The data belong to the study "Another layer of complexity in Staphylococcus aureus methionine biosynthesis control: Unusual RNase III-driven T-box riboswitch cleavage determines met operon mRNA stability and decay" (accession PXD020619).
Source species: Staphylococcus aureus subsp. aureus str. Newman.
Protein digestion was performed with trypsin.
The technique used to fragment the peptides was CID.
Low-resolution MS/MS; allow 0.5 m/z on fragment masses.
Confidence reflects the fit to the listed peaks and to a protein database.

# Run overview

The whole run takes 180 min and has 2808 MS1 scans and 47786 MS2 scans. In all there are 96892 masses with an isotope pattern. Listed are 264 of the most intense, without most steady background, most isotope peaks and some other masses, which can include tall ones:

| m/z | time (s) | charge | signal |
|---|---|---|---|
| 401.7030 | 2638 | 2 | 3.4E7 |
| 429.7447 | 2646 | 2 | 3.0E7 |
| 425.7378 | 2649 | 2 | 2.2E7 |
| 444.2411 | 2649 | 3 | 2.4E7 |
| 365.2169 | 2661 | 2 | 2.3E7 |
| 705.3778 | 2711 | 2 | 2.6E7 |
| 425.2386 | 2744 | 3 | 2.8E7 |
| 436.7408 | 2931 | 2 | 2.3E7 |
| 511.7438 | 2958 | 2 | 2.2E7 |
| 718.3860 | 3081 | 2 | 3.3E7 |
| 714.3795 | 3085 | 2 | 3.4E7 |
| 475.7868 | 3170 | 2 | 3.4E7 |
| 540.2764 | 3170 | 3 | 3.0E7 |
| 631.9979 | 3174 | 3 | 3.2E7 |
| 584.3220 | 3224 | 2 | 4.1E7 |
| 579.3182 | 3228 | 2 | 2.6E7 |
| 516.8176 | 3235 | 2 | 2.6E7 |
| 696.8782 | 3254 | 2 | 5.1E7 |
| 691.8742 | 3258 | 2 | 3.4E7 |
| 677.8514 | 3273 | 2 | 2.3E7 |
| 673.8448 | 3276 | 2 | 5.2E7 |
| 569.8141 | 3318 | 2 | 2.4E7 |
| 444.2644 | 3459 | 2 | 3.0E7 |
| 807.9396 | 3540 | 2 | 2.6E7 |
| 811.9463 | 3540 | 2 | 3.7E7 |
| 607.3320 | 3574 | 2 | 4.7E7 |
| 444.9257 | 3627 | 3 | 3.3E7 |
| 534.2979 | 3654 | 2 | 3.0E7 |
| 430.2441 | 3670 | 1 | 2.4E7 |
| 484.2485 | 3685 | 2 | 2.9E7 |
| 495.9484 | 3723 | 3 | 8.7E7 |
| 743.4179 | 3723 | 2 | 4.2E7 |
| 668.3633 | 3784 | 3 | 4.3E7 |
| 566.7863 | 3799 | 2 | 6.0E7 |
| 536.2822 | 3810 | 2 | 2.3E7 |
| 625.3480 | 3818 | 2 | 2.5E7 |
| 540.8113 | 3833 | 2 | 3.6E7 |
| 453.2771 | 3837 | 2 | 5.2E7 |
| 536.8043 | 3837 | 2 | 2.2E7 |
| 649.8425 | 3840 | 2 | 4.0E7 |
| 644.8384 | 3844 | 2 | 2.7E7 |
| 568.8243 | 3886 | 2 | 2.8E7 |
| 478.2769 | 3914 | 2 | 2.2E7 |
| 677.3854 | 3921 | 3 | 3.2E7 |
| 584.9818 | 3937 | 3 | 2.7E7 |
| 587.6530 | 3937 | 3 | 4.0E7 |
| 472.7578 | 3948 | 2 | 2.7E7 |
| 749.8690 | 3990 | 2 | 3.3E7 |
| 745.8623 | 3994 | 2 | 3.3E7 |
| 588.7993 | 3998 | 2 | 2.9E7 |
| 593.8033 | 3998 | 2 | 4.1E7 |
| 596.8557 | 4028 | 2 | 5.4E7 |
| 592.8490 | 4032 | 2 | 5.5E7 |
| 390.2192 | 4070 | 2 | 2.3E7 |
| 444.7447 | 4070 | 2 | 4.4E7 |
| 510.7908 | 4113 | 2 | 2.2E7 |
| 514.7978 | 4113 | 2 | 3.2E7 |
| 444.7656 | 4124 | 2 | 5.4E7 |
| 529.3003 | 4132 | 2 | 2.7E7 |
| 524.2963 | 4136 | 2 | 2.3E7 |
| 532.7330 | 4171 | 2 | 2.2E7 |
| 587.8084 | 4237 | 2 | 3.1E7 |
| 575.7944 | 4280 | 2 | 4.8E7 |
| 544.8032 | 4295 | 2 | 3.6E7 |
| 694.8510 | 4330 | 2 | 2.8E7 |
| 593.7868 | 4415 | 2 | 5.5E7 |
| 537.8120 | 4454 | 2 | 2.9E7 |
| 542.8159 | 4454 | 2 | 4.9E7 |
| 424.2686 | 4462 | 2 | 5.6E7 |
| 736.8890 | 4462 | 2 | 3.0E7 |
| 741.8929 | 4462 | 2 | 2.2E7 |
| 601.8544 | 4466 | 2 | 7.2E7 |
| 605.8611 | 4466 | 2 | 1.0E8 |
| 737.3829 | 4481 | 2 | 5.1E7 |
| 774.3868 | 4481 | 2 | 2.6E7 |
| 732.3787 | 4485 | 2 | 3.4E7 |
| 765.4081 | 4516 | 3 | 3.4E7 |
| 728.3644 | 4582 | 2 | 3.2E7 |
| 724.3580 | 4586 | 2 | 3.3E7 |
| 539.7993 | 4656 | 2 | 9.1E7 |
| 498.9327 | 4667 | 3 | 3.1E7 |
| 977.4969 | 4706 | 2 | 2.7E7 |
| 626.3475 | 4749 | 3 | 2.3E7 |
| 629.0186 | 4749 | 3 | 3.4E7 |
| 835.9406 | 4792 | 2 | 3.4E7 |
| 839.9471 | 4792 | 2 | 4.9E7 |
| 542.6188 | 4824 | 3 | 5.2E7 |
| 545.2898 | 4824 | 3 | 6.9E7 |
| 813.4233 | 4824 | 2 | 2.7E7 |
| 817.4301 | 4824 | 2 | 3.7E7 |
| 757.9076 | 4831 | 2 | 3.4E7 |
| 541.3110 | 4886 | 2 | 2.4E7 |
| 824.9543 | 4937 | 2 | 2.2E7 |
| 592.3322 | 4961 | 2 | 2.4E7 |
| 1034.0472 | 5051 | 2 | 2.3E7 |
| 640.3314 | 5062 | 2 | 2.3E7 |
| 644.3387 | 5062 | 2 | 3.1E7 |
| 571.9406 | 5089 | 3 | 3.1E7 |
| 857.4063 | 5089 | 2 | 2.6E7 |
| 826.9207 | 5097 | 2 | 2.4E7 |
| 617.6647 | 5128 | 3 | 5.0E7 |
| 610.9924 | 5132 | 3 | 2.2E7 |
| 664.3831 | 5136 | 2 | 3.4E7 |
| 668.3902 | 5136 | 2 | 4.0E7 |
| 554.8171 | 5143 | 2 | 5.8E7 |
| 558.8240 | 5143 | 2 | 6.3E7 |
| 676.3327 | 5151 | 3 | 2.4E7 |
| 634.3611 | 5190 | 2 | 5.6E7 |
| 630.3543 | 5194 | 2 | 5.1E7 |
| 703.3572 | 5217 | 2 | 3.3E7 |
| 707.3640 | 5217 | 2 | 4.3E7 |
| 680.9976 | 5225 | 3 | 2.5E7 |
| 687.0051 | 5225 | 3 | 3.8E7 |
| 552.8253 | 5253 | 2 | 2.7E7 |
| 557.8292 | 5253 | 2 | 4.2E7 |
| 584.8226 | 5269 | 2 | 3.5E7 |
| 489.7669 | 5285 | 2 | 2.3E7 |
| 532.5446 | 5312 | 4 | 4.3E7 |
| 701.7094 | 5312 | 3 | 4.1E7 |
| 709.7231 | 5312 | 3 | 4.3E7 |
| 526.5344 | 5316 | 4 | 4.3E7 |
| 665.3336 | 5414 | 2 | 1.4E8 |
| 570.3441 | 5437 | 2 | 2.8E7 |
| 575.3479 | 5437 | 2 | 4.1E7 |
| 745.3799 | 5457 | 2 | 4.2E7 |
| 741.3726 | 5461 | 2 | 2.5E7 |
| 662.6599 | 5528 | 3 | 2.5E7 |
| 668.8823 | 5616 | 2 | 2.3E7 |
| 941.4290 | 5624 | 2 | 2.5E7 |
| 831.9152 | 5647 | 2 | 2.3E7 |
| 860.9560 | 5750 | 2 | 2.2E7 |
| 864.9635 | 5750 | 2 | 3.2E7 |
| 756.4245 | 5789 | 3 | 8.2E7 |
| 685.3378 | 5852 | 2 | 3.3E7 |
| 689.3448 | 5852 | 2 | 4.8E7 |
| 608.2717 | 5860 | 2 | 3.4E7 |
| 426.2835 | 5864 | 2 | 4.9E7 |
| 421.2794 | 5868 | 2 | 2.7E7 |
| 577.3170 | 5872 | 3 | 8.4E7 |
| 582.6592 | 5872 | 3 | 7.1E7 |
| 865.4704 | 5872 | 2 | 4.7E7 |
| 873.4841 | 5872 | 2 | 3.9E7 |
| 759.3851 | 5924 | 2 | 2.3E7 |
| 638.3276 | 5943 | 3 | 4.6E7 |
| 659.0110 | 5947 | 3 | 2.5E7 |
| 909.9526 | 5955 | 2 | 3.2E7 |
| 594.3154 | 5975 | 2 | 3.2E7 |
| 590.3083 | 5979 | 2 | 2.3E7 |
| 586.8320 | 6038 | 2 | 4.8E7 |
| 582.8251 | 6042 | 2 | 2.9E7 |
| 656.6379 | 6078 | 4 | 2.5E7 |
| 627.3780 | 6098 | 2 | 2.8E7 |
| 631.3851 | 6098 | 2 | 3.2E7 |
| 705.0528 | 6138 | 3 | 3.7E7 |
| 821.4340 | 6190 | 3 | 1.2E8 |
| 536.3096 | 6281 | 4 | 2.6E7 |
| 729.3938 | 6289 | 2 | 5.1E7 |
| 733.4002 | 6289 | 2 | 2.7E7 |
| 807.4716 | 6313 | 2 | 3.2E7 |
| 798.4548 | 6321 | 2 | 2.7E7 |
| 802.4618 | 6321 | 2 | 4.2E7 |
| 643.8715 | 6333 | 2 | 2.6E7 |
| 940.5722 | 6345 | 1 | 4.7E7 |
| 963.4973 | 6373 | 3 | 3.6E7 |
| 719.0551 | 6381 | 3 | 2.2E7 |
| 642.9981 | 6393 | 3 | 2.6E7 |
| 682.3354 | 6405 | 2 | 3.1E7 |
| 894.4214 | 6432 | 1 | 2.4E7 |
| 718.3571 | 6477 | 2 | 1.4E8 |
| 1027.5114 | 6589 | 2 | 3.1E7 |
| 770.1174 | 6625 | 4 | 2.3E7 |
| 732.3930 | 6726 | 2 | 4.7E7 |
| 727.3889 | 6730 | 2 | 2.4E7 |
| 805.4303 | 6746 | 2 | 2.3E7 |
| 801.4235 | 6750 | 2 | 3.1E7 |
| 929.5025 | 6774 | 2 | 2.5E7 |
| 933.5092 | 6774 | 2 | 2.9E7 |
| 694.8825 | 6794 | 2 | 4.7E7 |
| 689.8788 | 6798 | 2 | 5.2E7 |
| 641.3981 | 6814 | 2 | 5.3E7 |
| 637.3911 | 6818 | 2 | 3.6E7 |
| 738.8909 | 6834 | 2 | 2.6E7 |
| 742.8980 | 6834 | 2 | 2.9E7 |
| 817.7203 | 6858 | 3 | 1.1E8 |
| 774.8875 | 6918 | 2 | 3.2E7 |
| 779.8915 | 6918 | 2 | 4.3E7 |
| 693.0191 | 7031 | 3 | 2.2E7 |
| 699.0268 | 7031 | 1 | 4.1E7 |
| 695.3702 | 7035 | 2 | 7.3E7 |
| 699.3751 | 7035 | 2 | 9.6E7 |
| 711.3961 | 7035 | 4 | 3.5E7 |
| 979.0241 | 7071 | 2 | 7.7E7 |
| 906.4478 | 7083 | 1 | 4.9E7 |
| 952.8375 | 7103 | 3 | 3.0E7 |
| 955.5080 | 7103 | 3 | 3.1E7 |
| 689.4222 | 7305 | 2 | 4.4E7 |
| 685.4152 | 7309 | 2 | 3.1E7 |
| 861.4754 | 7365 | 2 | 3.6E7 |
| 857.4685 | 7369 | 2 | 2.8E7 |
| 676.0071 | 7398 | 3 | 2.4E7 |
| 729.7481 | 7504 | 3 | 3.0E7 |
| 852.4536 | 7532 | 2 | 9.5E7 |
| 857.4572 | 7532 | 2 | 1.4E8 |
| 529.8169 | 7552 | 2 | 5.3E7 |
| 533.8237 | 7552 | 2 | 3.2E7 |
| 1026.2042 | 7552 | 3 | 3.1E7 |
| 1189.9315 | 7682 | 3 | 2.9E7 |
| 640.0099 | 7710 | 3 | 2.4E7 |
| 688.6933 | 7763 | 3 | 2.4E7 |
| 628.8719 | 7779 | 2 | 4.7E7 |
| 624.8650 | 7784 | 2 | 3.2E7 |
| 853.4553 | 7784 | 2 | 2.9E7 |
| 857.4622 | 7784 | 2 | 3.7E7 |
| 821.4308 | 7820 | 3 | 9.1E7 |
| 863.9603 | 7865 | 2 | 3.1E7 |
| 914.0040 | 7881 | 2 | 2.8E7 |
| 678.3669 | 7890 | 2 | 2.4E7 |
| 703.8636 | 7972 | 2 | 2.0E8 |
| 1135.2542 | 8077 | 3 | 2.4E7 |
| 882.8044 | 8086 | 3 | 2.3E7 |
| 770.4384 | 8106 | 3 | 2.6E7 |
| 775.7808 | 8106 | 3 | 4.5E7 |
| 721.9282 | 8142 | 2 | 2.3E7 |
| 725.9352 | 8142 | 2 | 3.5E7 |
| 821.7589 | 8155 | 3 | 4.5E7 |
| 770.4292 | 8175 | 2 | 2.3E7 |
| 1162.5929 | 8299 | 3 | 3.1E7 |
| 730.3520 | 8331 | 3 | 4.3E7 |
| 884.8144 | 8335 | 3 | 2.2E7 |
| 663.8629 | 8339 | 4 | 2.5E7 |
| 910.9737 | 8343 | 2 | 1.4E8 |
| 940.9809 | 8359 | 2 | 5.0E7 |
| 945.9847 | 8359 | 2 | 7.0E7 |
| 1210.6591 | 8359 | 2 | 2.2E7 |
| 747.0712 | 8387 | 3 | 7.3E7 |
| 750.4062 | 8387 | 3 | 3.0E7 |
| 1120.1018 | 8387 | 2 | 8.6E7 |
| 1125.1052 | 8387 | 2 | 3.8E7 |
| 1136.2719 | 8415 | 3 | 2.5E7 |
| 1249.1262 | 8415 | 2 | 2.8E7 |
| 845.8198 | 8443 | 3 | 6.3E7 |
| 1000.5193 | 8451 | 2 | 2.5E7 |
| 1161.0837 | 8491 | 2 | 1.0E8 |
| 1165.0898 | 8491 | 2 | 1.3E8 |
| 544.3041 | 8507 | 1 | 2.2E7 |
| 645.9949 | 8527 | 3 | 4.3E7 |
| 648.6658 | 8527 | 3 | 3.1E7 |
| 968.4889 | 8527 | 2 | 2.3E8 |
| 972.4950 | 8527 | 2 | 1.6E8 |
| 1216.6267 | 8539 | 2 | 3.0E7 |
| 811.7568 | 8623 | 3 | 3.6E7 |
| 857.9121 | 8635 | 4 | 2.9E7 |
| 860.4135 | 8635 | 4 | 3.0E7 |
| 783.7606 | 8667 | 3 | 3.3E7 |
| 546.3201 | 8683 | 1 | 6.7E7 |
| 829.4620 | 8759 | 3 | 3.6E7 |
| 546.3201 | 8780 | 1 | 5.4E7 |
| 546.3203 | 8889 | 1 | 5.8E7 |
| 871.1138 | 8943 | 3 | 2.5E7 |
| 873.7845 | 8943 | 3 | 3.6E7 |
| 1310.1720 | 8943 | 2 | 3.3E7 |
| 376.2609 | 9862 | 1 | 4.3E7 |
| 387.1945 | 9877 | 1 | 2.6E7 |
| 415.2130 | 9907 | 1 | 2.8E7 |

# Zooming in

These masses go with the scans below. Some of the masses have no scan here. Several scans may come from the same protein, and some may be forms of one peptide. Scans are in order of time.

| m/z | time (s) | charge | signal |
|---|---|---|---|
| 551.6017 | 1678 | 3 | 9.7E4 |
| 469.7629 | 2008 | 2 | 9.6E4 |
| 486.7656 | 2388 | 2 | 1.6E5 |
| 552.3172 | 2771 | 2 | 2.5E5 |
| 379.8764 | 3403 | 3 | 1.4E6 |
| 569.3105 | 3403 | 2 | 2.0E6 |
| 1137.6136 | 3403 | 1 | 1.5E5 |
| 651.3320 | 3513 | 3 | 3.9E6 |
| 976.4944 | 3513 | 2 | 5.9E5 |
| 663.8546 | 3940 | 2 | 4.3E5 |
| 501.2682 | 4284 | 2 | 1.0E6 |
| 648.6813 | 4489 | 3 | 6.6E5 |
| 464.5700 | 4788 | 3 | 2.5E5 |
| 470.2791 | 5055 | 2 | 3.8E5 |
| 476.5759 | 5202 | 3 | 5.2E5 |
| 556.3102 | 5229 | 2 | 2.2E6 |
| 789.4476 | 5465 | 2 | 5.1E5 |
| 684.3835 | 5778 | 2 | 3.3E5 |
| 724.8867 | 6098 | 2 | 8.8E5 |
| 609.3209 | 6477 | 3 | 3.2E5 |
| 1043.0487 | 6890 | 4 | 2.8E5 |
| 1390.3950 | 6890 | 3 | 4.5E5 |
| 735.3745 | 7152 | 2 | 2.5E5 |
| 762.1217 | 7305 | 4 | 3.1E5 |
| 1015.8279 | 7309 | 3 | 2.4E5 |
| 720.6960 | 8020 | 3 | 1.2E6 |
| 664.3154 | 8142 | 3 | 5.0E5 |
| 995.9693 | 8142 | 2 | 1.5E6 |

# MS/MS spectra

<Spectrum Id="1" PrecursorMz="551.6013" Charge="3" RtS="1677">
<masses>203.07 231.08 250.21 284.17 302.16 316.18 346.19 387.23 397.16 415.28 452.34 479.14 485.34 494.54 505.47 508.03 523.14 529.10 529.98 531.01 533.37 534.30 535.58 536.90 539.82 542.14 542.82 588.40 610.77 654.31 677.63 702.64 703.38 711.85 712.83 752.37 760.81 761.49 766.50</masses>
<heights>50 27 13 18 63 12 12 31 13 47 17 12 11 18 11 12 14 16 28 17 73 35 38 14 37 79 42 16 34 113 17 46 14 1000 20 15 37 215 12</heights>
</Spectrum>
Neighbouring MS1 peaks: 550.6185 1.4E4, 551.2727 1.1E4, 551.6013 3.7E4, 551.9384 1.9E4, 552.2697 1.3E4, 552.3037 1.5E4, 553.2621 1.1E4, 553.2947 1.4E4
ID: MVDSNPTQTAEQR(+10.01)R(+10.01) (strong, 90%)
Marked peaks:
y12 2+ 711.85
y13 2+ 761.49
y11 2+ 654.31
a2 203.07
b4-H2O 415.28
y10 2+ 610.77
b2 231.08

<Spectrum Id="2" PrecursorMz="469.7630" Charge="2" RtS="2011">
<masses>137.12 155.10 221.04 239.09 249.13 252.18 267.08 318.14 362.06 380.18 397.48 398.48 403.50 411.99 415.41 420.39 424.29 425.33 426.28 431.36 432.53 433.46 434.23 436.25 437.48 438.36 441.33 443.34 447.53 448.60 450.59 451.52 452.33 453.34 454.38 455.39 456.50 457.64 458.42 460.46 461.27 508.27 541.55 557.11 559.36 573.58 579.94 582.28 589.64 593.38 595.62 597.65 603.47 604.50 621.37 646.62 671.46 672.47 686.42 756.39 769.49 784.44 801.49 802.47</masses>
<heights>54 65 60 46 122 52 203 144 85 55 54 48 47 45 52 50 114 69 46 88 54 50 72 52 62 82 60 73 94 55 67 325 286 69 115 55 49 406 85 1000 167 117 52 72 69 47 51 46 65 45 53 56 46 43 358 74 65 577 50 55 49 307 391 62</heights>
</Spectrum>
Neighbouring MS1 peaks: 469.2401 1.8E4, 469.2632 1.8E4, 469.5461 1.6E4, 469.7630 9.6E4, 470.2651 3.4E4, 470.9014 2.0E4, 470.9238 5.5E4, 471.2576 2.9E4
ID: HEIQLYK(+8.01) (very strong, 99%)
Marked peaks:
precursor-H2O 2+ 460.46
y5 672.47
y6 801.49
b5 621.37
b6 784.44
b2 267.08
y2 318.14
b2-H2O 249.13
b4 508.27
y3 431.36
y4 559.36
y1 155.10
y6 M+1 802.47
b3 380.18
a6 756.39
y1-H2O 137.12
a2 239.09
a5 593.38

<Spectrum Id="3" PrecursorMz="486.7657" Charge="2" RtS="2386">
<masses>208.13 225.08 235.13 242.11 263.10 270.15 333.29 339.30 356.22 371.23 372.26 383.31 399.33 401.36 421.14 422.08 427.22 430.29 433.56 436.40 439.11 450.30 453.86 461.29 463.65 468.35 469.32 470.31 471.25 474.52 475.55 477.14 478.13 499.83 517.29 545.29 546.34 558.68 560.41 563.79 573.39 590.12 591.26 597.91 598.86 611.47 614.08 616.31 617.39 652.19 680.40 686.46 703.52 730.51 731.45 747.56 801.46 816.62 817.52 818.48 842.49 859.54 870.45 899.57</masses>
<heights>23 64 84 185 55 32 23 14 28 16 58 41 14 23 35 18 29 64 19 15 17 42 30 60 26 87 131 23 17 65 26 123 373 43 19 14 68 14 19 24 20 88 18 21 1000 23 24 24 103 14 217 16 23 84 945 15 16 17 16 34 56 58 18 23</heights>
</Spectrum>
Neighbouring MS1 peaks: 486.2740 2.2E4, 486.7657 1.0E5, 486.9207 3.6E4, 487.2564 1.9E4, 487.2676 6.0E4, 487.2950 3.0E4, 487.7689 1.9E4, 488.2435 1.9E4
ID: LQNAYLDK(+8.01) (very strong, 99%)
Marked peaks:
y6 731.45
precursor-H2O 2+ 478.13
b2 242.11
y5 617.39
y4 546.34
y7 2+ 430.29
b2-NH3 225.08
y7 859.54
y7-NH3 842.49
y3 383.31
b7 818.48
y2 270.15
b4 427.22
b3 356.22
b6 703.52

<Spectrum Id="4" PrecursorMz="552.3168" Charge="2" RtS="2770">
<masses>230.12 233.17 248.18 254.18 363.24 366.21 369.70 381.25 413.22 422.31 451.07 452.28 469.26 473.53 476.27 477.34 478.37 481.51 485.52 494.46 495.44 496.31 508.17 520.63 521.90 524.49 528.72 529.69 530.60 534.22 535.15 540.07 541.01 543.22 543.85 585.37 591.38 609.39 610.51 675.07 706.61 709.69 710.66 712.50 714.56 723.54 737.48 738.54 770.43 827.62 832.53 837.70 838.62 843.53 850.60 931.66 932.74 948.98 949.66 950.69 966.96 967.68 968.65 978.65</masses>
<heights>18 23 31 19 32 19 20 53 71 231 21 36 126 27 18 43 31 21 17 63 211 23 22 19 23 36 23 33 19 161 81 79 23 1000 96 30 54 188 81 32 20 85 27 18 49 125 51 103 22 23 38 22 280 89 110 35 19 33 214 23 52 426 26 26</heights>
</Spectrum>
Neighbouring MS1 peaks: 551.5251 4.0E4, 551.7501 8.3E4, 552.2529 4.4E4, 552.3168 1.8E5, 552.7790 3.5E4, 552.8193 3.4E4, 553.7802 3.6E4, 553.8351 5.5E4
ID: K(+8.01)EDIDQLVK(+8.01) (very strong, 99%)
Marked peaks:
precursor-H2O 2+ 543.22
y8 967.68
y7 838.62
b8 949.66
y4 495.44
b5 609.39
y6 723.54
b7 850.60
y5 610.51
b4 494.46
b5-H2O 591.38
b3 381.25
b6 737.48
b4-NH3 477.34
b7-H2O 832.53
b8-H2O 931.66
b3-H2O 363.24
y8 M+1 968.65
y4 M+1 496.31

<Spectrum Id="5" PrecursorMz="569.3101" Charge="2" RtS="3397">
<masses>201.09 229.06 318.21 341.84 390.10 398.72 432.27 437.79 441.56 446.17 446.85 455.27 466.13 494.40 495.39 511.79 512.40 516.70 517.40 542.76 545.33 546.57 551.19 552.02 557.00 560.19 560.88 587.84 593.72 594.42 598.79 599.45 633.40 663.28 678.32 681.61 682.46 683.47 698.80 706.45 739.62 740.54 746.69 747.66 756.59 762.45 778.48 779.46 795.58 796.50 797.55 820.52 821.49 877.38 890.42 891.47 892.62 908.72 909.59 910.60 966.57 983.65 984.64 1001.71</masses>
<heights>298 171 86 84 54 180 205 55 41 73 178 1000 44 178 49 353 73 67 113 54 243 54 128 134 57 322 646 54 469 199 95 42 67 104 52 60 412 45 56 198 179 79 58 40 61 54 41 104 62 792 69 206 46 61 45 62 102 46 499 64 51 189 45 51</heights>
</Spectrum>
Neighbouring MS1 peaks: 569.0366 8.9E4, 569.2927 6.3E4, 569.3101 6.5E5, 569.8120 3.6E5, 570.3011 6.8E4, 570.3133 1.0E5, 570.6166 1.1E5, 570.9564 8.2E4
ID: DIINHLNYK(+8.01) (very strong, 99%)
Marked peaks:
y7 2+ 455.27
y6 796.50
y7 909.59
y5 682.46
y8 2+ 511.79
precursor-H2O 2+ 560.19
a2 201.09
y4 545.33
b7 820.52
y3 432.27
b6 706.45
b8 983.65
y6 2+ 398.72
b2 229.06
y6-NH3 779.46
y7-NH3 892.62
y2 318.21
y5 2+ 341.84
y6 M+1 797.55
y7 M+1 910.60
b8-NH3 966.57
b7 M+1 821.49
b8 M+1 984.64
y5 M+1 683.47
y6-H2O 778.48

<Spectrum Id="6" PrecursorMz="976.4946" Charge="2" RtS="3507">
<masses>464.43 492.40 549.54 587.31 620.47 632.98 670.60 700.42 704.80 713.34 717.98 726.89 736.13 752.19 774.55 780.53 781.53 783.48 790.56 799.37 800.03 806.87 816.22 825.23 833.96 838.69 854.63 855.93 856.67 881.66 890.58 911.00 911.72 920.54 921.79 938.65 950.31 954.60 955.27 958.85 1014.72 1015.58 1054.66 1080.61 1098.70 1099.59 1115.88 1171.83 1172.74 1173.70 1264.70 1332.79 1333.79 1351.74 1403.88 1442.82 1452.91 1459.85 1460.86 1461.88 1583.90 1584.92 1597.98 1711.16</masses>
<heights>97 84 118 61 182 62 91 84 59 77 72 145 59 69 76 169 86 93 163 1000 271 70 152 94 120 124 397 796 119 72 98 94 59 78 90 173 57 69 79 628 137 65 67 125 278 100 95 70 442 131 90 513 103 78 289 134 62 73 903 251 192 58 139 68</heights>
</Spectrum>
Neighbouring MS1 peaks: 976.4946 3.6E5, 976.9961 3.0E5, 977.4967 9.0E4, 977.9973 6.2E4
ID: LQLHGAC(+57.02)GTC(+57.02)PSSTITLK(+8.01) (very strong, 99%)
Marked peaks:
y15 2+ 799.37
y14 1460.86
y16 2+ 855.93
y12 1332.79
y11 1172.74
y8 854.63
y13 1403.88
b10 or y10-NH3 1098.70
y14 M+1 1461.88
b15 1583.90
b6 620.47
b9 938.65
b7 780.53
y15-H2O 2+ 790.56
y15 1597.98
y9 1014.72
y14-H2O or a14 1442.82
y11 M+1 1173.70
b10-H2O 1080.61
b5 549.54
y12 M+1 1333.79
a4 464.43
y10 1115.88
y6 670.60
b12-H2O 1264.70
b7 M+1 781.53
b4 492.40
b9-H2O 920.54
b13-H2O 1351.74
y9 M+1 1015.58
b14-H2O 1452.91
b14 2+ 736.13
b15 M+1 1584.92

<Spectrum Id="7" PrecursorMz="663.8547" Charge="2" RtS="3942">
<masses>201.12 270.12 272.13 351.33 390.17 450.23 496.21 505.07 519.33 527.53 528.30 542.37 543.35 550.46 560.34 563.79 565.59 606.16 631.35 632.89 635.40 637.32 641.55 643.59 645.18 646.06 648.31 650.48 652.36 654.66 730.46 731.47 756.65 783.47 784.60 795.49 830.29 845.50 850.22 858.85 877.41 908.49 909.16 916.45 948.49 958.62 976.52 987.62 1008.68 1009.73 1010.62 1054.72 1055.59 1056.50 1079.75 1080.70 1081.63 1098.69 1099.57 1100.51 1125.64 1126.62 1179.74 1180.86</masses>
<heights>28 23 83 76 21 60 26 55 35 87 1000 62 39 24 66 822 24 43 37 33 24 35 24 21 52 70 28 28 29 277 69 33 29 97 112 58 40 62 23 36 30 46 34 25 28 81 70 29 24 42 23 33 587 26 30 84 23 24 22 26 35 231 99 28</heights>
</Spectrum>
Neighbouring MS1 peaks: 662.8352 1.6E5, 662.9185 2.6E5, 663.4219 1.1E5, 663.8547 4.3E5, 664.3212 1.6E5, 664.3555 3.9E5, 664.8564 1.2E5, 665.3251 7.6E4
ID: SIAPYETDVPVK(+8.01) (very strong, 99%)
Marked peaks:
y9 2+ 528.30
y10 2+ 563.79
y9 1055.59
precursor-H2O 2+ 654.66
y10 1126.62
b3 272.13
y8 958.62
b9 976.52
y4 450.23
y7 795.49
b8 877.41
b2 201.12
a9 948.49
y9 M+1 1056.50

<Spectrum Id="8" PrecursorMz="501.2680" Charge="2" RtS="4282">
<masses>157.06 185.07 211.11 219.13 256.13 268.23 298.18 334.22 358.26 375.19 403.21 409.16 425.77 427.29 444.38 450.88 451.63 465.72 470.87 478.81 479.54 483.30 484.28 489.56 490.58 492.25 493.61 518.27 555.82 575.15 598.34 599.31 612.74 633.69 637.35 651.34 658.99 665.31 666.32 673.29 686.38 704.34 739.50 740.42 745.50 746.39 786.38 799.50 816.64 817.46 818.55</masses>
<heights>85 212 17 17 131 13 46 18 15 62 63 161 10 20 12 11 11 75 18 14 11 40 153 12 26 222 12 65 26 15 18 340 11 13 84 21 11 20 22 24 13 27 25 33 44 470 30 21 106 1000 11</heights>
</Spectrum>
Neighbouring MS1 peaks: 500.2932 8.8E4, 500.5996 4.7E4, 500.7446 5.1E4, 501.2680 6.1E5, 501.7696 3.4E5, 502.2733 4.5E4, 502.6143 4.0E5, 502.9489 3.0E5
ID: ALAFDGEIR(+10.01) (very strong, 99%)
Marked peaks:
y7 817.46
y6 746.39
y5 599.31
precursor-H2O 2+ 492.25
y1 or b2 185.07
y7 2+ or y3-H2O 409.16
y4 484.28
b3 256.13
a2 157.06
y8 2+ 465.72
b5 518.27
b4 403.21
a4 375.19
y2 298.18
b7 704.34
y7 M+1 818.55

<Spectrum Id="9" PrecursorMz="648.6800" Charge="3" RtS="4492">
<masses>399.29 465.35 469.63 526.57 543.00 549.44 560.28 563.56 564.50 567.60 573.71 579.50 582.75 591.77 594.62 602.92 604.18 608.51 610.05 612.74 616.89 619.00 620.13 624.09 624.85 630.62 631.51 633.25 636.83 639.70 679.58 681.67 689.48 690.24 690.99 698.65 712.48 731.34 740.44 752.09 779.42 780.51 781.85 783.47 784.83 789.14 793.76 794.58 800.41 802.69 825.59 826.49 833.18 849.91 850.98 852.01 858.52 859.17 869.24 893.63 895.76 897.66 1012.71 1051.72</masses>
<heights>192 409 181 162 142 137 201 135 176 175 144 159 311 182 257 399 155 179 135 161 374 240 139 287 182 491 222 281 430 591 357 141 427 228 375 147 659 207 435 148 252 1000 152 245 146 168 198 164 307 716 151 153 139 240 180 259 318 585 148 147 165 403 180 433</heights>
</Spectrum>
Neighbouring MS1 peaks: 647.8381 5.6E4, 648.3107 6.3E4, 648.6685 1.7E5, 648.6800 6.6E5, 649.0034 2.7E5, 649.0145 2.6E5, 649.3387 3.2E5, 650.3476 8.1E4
ID: NLESQK(+8.01)DDLITDVPVNK(+8.01) (very strong, 99%)
Marked peaks:
y7 780.51
y15 2+ 859.17
b13 2+ 740.44
b9 1051.72
y4 465.35
b12 2+ 690.99
y6 679.58
b10 2+ 582.75
y11 2+ 619.00
y5 564.50
b14 2+ 789.14
b16 2+ 895.76
b9 2+ 526.57
y8 893.63

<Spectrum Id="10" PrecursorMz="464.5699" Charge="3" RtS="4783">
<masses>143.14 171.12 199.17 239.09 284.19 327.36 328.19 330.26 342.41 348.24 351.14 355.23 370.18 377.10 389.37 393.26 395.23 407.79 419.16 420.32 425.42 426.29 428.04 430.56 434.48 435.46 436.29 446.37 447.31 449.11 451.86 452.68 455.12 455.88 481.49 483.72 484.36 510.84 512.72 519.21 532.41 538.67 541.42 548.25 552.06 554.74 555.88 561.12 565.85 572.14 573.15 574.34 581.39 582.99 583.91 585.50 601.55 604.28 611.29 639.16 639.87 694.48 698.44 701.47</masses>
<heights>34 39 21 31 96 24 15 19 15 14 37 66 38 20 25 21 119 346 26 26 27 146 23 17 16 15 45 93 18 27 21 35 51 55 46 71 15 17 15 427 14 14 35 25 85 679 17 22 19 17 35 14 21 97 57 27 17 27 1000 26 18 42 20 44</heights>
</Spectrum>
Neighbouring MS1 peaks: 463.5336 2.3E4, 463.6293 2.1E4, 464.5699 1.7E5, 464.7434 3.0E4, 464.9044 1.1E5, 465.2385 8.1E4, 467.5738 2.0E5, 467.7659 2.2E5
ID: GIIAWGDDEHLR(+10.01) (very strong, 99%)
Marked peaks:
y10 2+ 611.29
y9 2+ 554.74
y8 2+ 519.21
y10 3+ 407.79
y7 2+ 426.29
b3 284.19
b4 355.23
b2 171.12
b5 541.42
a2 143.14
b11 2+ 604.28

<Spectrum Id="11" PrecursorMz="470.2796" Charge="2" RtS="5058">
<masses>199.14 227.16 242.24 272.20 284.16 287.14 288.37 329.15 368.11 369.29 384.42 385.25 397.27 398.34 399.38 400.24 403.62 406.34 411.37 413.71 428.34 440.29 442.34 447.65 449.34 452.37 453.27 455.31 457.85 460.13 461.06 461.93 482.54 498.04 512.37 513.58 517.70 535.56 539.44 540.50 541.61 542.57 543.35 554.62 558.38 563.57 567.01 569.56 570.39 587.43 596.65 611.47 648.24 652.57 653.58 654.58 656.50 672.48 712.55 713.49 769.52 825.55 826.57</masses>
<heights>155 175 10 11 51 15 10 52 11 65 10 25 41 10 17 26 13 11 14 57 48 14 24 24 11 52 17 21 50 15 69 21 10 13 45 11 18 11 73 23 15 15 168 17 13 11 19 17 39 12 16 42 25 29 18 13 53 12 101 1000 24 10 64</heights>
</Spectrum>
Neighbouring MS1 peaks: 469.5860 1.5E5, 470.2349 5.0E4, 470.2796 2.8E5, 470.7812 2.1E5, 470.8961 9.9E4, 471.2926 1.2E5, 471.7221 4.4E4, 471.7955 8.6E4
ID: ILGLDVGSR(+10.01) (very strong, 99%)
Marked peaks:
y7 713.49
b2 227.16
y5 543.35
a2 199.14
y8 826.57
y6 656.50
y3 329.15
b3 284.16
y4 428.34
b5 512.37
b6 611.47
b4 397.27
b4 M+1 398.34

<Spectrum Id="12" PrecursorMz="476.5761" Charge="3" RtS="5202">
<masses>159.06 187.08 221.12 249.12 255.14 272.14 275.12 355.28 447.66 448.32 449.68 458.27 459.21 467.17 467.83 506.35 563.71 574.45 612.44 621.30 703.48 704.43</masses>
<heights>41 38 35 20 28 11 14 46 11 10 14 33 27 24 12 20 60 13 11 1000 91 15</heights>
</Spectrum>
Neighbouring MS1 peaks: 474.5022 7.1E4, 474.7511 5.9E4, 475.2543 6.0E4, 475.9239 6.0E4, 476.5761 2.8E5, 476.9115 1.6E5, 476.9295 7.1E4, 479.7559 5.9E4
ID: SVDDIEGYLK(+8.01)DR(+10.01) (strong, 90%)
Marked peaks:
y10 2+ 621.30
y9 2+ 563.71
a2 159.06
b2 187.08
y8 2+ 506.35

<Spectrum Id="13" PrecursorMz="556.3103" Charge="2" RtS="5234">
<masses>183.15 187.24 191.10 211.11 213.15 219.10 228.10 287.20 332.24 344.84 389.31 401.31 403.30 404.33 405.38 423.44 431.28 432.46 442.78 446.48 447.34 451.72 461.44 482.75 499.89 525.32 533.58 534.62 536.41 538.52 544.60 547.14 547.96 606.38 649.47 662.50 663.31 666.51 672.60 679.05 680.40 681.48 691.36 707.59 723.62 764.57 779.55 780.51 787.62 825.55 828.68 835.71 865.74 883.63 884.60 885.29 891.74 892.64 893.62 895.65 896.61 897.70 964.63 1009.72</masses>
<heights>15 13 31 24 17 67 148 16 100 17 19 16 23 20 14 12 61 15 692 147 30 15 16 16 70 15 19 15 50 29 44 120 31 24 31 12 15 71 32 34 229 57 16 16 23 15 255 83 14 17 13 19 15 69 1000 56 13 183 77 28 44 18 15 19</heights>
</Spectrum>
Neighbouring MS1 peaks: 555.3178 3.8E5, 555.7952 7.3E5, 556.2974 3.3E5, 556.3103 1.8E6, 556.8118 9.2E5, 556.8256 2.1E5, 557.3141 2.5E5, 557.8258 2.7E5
ID: INPDLIGGFR(+10.01) (very strong, 99%)
Marked peaks:
y8 884.60
y8 2+ 442.78
b2 228.10
y4 446.48
precursor-H2O 2+ 547.14
y2 332.24
b6 666.51
y9 2+ 499.89
b5-NH3 536.41
y6 672.60
b6-NH3 649.47
y4 M+1 447.34
b2-NH3 211.11
b7 723.62

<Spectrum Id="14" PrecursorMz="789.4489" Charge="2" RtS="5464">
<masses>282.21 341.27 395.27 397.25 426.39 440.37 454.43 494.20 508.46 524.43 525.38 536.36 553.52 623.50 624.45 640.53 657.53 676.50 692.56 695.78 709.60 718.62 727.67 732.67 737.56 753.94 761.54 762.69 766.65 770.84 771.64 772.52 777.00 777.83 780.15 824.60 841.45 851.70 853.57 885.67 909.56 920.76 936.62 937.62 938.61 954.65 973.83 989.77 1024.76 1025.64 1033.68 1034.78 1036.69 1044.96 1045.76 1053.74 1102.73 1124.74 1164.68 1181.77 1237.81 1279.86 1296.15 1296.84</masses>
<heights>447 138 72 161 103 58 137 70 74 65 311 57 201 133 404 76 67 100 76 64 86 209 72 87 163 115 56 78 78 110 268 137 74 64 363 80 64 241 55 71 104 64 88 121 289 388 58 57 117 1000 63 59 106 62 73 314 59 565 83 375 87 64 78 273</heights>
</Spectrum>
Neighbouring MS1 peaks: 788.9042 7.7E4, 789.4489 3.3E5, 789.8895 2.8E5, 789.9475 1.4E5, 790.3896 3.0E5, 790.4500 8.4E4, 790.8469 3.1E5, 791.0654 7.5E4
ID: ILNIVSSNIVQDPR(+10.01) (very strong, 99%)
Marked peaks:
y9 1025.64
y10 1124.74
y2 282.21
y5 624.45
b9 954.65
b11 1181.77
precursor-H2O 2+ 780.15
b10 1053.74
y4 525.38
y8 938.61
b12 1296.84
y7 851.70
b5 553.52
y6 737.56
y3 397.25
b3 341.27
b4 454.43
b6-NH3 623.50
b9-NH3 937.62
b10-NH3 1036.69
a4 or y7 2+ 426.39
y12 2+ 676.50
b9-H2O 936.62
y11 1237.81
b7-H2O 709.60
b11-NH3 1164.68
b8-NH3 824.60
b6 640.53
y4-NH3 508.46
b7 727.67
b8 841.45
b12-NH3 1279.86
b5-NH3 536.36

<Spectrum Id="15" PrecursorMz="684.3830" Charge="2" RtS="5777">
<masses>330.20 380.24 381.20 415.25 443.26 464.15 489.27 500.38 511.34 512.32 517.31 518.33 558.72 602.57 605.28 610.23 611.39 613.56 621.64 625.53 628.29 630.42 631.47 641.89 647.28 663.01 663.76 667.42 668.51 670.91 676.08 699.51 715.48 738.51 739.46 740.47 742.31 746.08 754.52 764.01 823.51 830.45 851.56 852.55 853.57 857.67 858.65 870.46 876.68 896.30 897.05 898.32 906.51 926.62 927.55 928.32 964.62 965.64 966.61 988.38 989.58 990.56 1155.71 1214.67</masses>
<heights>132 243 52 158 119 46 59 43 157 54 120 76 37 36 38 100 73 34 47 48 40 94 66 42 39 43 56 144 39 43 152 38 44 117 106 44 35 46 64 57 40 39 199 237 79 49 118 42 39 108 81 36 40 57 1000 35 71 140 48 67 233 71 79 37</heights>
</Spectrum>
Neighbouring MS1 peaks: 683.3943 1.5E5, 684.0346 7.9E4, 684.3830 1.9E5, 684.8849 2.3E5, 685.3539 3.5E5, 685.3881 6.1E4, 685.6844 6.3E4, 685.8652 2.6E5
ID: AAGGFIIQVMPGAK(+8.01) (very strong, 99%)
Marked peaks:
y4 380.24
y8 851.56
y5 511.34
b6 517.31
y7 738.51
y6 610.23
b7 630.42
y9 964.62
a6 489.27
y5 M+1 512.32
y4 M+1 381.20
b9 857.67

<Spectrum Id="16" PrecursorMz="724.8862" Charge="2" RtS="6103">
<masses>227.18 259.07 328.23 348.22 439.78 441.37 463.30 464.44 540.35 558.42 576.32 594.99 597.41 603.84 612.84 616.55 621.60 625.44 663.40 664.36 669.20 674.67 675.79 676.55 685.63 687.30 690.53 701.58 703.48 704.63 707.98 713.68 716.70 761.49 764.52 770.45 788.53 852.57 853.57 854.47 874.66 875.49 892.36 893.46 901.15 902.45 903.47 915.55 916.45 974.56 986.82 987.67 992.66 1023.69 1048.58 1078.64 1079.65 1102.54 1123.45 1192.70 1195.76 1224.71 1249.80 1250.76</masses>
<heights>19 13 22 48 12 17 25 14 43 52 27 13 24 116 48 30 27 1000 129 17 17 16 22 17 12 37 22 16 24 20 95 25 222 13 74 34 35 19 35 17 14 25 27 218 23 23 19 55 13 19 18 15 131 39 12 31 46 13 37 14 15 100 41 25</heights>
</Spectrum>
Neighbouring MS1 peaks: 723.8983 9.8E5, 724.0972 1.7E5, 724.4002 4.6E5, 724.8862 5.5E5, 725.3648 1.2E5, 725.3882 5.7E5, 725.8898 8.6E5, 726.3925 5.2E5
ID: VTPEGIYLIDYR(+10.01) (very weak, 30%)
Marked peaks:
precursor-NH3 2+ 716.70
y4-H2O 558.42
y2 348.22
y4 576.32
y3 463.30
b6 597.41

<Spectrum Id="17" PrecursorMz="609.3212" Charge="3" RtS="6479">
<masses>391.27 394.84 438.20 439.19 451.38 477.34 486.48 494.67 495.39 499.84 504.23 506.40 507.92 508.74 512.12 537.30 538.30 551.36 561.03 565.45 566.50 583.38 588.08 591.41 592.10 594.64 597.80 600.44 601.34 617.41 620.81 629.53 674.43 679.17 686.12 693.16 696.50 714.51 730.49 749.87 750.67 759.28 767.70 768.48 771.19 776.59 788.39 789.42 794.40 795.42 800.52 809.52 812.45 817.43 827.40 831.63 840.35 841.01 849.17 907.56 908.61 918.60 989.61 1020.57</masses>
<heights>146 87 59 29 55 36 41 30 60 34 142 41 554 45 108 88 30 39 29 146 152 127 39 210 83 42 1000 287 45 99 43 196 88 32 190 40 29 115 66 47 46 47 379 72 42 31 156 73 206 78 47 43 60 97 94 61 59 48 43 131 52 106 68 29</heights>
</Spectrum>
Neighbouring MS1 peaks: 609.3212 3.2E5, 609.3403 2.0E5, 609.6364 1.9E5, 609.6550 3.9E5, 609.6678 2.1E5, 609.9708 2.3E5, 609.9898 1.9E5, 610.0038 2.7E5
ID: EYYLKDIINHLNYK (very strong, 99%)
Marked peaks:
y8 2+ 507.92
y12 2+ 767.70
b6-H2O 794.40
y10 2+ 629.53
y11 2+ 686.12
y6 788.39
y13 3+ 566.50
y9 2+ 565.45
y12 3+ 512.12
y4 537.30
y5 674.43
y6 2+ 394.84
y6 M+1 789.42
b6 812.45
b3-H2O 438.20
y7 2+ 451.38
y13 2+ 849.17
y4 M+1 538.30

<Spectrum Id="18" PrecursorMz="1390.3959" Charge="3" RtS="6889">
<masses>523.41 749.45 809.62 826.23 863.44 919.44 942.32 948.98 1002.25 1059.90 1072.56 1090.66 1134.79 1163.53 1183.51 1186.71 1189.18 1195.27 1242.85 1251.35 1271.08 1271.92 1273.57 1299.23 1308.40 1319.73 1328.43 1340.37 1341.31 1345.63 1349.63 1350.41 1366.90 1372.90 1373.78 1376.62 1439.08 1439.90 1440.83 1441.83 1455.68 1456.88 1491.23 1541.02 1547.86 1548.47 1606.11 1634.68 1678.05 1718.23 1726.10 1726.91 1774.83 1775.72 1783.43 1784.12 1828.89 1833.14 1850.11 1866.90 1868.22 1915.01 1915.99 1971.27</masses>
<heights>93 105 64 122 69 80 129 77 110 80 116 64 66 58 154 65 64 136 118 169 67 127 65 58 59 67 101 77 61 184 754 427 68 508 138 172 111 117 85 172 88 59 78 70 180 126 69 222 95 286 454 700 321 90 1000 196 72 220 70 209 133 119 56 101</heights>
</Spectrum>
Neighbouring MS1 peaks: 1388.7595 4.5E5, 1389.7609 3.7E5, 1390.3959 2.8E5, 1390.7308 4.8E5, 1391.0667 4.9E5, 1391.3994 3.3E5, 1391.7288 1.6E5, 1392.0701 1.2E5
ID: QTIYVNPSGDNVIAPVLTGNLK(+8.01)PNTDSNALIDQQNTSIK(+8.01) (strong, 90%)
Marked peaks:
y25 2+ 1349.63
y33 2+ 1726.10
y17 1866.90
y29 2+ 1547.86
y23 2+ 1251.35
b9-H2O or b18 2+ 942.32
y7 826.23
y13 1439.90
y18 2+ 1002.25
b14-NH3 1455.68
y13 M+1 1440.83
y28 2+ 1491.23
y25-H2O 2+ 1340.37
y34 3+ 1189.18
b14-NH3 M+1 1456.88
b25-H2O 2+ 1299.23

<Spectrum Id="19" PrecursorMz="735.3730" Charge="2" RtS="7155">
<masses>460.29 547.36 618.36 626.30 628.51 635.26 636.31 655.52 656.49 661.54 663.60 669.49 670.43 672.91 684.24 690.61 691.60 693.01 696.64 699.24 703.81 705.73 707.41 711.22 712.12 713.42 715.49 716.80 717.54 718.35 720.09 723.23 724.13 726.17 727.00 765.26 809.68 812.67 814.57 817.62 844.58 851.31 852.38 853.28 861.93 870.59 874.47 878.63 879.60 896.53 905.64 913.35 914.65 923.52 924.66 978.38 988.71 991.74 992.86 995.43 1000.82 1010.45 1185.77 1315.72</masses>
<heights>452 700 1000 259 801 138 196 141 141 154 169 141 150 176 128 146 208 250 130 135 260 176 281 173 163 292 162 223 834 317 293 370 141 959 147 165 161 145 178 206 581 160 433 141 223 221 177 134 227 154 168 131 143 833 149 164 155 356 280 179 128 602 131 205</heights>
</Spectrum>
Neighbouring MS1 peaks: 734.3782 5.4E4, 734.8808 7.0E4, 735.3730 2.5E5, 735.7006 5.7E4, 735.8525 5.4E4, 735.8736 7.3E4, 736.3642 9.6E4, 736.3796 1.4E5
ID: GYEEFIIASSAFK(+8.01) (very strong, 99%)
Marked peaks:
y6 618.36
precursor-H2O 2+ 726.17
b8 923.52
y5 547.36
b9 1010.45
y8 844.58
y4 460.29
b7 852.38
y9 991.74
y7-H2O 713.42
y9 M+1 992.86
b5 626.30
b12 1315.72
b8 M+1 924.66
b7 M+1 853.28

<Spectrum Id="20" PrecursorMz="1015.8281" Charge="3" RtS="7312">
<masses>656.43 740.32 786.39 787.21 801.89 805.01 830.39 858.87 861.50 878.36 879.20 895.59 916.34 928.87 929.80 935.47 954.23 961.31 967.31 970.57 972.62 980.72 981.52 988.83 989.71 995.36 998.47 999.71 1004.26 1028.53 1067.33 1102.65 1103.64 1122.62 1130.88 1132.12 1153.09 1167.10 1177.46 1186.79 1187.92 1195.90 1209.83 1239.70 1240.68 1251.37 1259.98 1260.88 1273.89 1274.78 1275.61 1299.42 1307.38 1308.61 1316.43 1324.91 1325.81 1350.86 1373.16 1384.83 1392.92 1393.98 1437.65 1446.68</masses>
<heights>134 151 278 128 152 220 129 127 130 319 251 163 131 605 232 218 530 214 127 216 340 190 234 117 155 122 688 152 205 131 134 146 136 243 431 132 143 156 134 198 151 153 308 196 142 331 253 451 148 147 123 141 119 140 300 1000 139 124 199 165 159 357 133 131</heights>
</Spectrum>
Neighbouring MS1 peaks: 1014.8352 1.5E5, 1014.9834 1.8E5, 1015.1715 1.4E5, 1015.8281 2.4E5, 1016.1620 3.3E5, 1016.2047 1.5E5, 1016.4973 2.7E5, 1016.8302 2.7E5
ID: FNK(+8.01)EEQETYLFLQQHNSDWANIFK(+8.01) (very strong, 99%)
Marked peaks:
y21 2+ 1324.91
y22 3+ 928.87
b18 2+ 1130.88
b15 2+ 972.62
y14 2+ 878.36
b21 2+ 1316.43
y6 786.39
y13 2+ 805.01
y10 1239.70
y22 2+ 1392.92
y19 2+ 1195.90
y9 1102.65
y10 M+1 1240.68
b9 1177.46
y17 2+ 1067.33
b5 656.43
b11 1437.65
y6 M+1 787.21

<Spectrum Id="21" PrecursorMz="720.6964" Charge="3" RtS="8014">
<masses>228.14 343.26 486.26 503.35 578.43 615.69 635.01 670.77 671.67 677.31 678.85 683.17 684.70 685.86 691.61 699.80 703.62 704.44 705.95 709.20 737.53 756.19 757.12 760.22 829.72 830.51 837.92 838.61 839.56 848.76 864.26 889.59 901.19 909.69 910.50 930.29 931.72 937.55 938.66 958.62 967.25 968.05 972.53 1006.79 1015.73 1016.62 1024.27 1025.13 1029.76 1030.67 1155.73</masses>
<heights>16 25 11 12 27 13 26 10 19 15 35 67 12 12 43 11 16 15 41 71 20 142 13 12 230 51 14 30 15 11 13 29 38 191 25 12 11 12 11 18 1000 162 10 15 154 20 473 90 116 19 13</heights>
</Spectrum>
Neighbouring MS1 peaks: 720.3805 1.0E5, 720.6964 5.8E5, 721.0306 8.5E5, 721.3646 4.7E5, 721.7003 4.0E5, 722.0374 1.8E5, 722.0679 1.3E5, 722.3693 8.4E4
ID: INDC(+57.02)FELLSMVTYADKLK (very strong, 99%)
Marked peaks:
y16 2+ 967.25
y17 2+ 1024.27
y14 2+ or b14 2+ 829.72
y15 2+ 909.69
y13 2+ 756.19
y12 2+ 691.61
y7 838.61
y10 2+ 578.43
y11 2+ 635.01
b3 343.26
y6 737.53
y7 M+1 839.56

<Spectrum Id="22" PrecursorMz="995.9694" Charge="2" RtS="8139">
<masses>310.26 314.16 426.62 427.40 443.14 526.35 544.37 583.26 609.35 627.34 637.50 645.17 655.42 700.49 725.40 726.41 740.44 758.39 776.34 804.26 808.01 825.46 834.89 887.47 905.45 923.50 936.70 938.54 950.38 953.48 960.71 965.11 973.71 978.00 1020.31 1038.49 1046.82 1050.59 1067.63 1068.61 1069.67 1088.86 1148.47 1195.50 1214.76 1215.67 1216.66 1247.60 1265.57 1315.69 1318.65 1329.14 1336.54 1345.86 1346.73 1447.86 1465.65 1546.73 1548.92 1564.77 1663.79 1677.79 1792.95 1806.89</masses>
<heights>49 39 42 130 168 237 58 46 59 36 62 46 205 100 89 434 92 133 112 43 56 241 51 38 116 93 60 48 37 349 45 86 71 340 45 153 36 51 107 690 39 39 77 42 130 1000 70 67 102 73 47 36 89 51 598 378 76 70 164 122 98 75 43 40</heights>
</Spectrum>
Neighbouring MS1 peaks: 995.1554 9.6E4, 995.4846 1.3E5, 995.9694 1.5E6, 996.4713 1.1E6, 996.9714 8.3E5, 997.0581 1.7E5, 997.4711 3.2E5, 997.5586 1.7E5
ID: PTEDTTMFDQVAEVIER(+10.01) (very strong, 99%)
Marked peaks:
y10 1215.67
y9 1068.61
y11 1346.73
y6 726.41
y12 1447.86
y8 953.48
y7 825.46
y4 526.35
y5 655.42
b4 443.14
y13 1548.92
b9 1038.49
b7-H2O 758.39
y3 427.40
b14 1564.77
b8-H2O 905.45
b7 776.34
b11 1265.57
y14 1663.79
b8 923.50
b12 1336.54
b10-H2O 1148.47
b13 1465.65
b15 1677.79
y10 M+1 1216.66
b14-H2O 1546.73
b11-H2O 1247.60
y5-H2O 637.50
y8-NH3 936.70
b5 544.37
y9-H2O 1050.59
b3-H2O 310.26
y16-H2O 2+ 938.54
b12-H2O 1318.65
b6 645.17
b9-H2O 1020.31
y15 1792.95
b16 1806.89
y2 314.16
y9 M+1 1069.67
b6-H2O 627.34

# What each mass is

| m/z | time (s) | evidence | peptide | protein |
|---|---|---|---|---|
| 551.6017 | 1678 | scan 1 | MVDSNPTQTAEQR(+10.01)R(+10.01) | atpH |
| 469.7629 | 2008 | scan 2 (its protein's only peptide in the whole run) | HEIQLYK(+8.01) | Uncharacterized protein (A0A0H3K924) (rests on one peptide) |
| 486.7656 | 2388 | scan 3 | LQNAYLDK(+8.01) | murC |
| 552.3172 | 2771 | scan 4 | K(+8.01)EDIDQLVK(+8.01) | carA |
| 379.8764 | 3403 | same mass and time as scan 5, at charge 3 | DIINHLNYK(+8.01) | sarA |
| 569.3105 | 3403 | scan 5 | DIINHLNYK(+8.01) | sarA |
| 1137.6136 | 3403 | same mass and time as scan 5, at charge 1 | DIINHLNYK(+8.01) | sarA |
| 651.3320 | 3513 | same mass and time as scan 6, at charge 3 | LQLHGAC(+57.02)GTC(+57.02)PSSTITLK(+8.01) | Uncharacterized protein (A0A0H3K7R0) |
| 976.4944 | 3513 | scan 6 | LQLHGAC(+57.02)GTC(+57.02)PSSTITLK(+8.01) | Uncharacterized protein (A0A0H3K7R0) |
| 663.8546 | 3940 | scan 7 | SIAPYETDVPVK(+8.01) | ABC transporter, substrate-binding protein (A0A0H3KDN6) |
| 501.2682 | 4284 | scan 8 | ALAFDGEIR(+10.01) | hslO |
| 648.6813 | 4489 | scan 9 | NLESQK(+8.01)DDLITDVPVNK(+8.01) | ABC transporter, substrate-binding protein (A0A0H3KDN6) |
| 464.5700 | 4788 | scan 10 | GIIAWGDDEHLR(+10.01) | murC |
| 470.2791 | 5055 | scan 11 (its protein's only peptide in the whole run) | ILGLDVGSR(+10.01) | NWMN_1517 (rests on one peptide) |
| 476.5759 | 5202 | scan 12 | SVDDIEGYLK(+8.01)DR(+10.01) | ABC transporter, substrate-binding protein (A0A0H3KDN6) |
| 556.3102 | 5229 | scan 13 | INPDLIGGFR(+10.01) | atpH |
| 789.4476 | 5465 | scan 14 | ILNIVSSNIVQDPR(+10.01) | capI |
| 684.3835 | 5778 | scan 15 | AAGGFIIQVMPGAK(+8.01) | hslO |
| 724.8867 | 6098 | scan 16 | VTPEGIYLIDYR(+10.01) (only a guess) | ABC transporter, substrate-binding protein (A0A0H3KDN6), if the peptide is right |
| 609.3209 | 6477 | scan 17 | EYYLKDIINHLNYK | sarA |
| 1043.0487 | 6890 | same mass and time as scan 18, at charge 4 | QTIYVNPSGDNVIAPVLTGNLK(+8.01)PNTDSNALIDQQNTSIK(+8.01) | clfA |
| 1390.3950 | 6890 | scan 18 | QTIYVNPSGDNVIAPVLTGNLK(+8.01)PNTDSNALIDQQNTSIK(+8.01) | clfA |
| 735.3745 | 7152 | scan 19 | GYEEFIIASSAFK(+8.01) | capI |
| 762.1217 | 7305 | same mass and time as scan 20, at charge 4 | FNK(+8.01)EEQETYLFLQQHNSDWANIFK(+8.01) | Aerobactin biosynthesis IucA/IucC family protein (A0A0H3K9S8) |
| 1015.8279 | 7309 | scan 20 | FNK(+8.01)EEQETYLFLQQHNSDWANIFK(+8.01) | Aerobactin biosynthesis IucA/IucC family protein (A0A0H3K9S8) |
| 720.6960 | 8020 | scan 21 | INDC(+57.02)FELLSMVTYADKLK | sarA |
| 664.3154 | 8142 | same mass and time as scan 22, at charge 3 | PTEDTTMFDQVAEVIER(+10.01) | Uncharacterized protein (A0A0H3K7R0) |
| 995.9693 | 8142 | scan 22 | PTEDTTMFDQVAEVIER(+10.01) | Uncharacterized protein (A0A0H3K7R0) |

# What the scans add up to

- Scans 1 and 13: 2 peptides of ATP synthase subunit delta (atpH, A6QIV0). These scans cover residues 45-58 and 143-152 of its 179 residues.
- Scans 3 and 10: 2 peptides of UDP-N-acetylmuramate--L-alanine ligase (murC, A6QHS3). These scans cover residues 199-210 and 423-430 of its 437 residues.
- Scans 5, 17 and 21: 3 peptides of Transcriptional regulator SarA (sarA, A6QES8). These scans cover residues 6-23 and 50-63 of its 124 residues.
- Scans 6 and 22: 2 peptides of Uncharacterized protein (NWMN_0807, A0A0H3K7R0). These scans cover residues 2-18 and 42-59 of its 80 residues.
- Scans 7, 9 and 12: 3 peptides of ABC transporter, substrate-binding protein (NWMN_0173, A0A0H3KDN6). These scans cover residues 39-50, 217-233 and 368-379 of its 491 residues. Scan 16 may belong here too.
- Scans 8 and 15: 2 peptides of 33 kDa chaperonin (hslO, A6QEG4). These scans cover residues 9-17 and 173-186 of its 293 residues.
- Scans 14 and 19: 2 peptides of Capsular polysaccharide biosynthesis protein CapI (capI, A0A0H3KA17). These scans cover residues 3-16 and 206-218 of its 369 residues.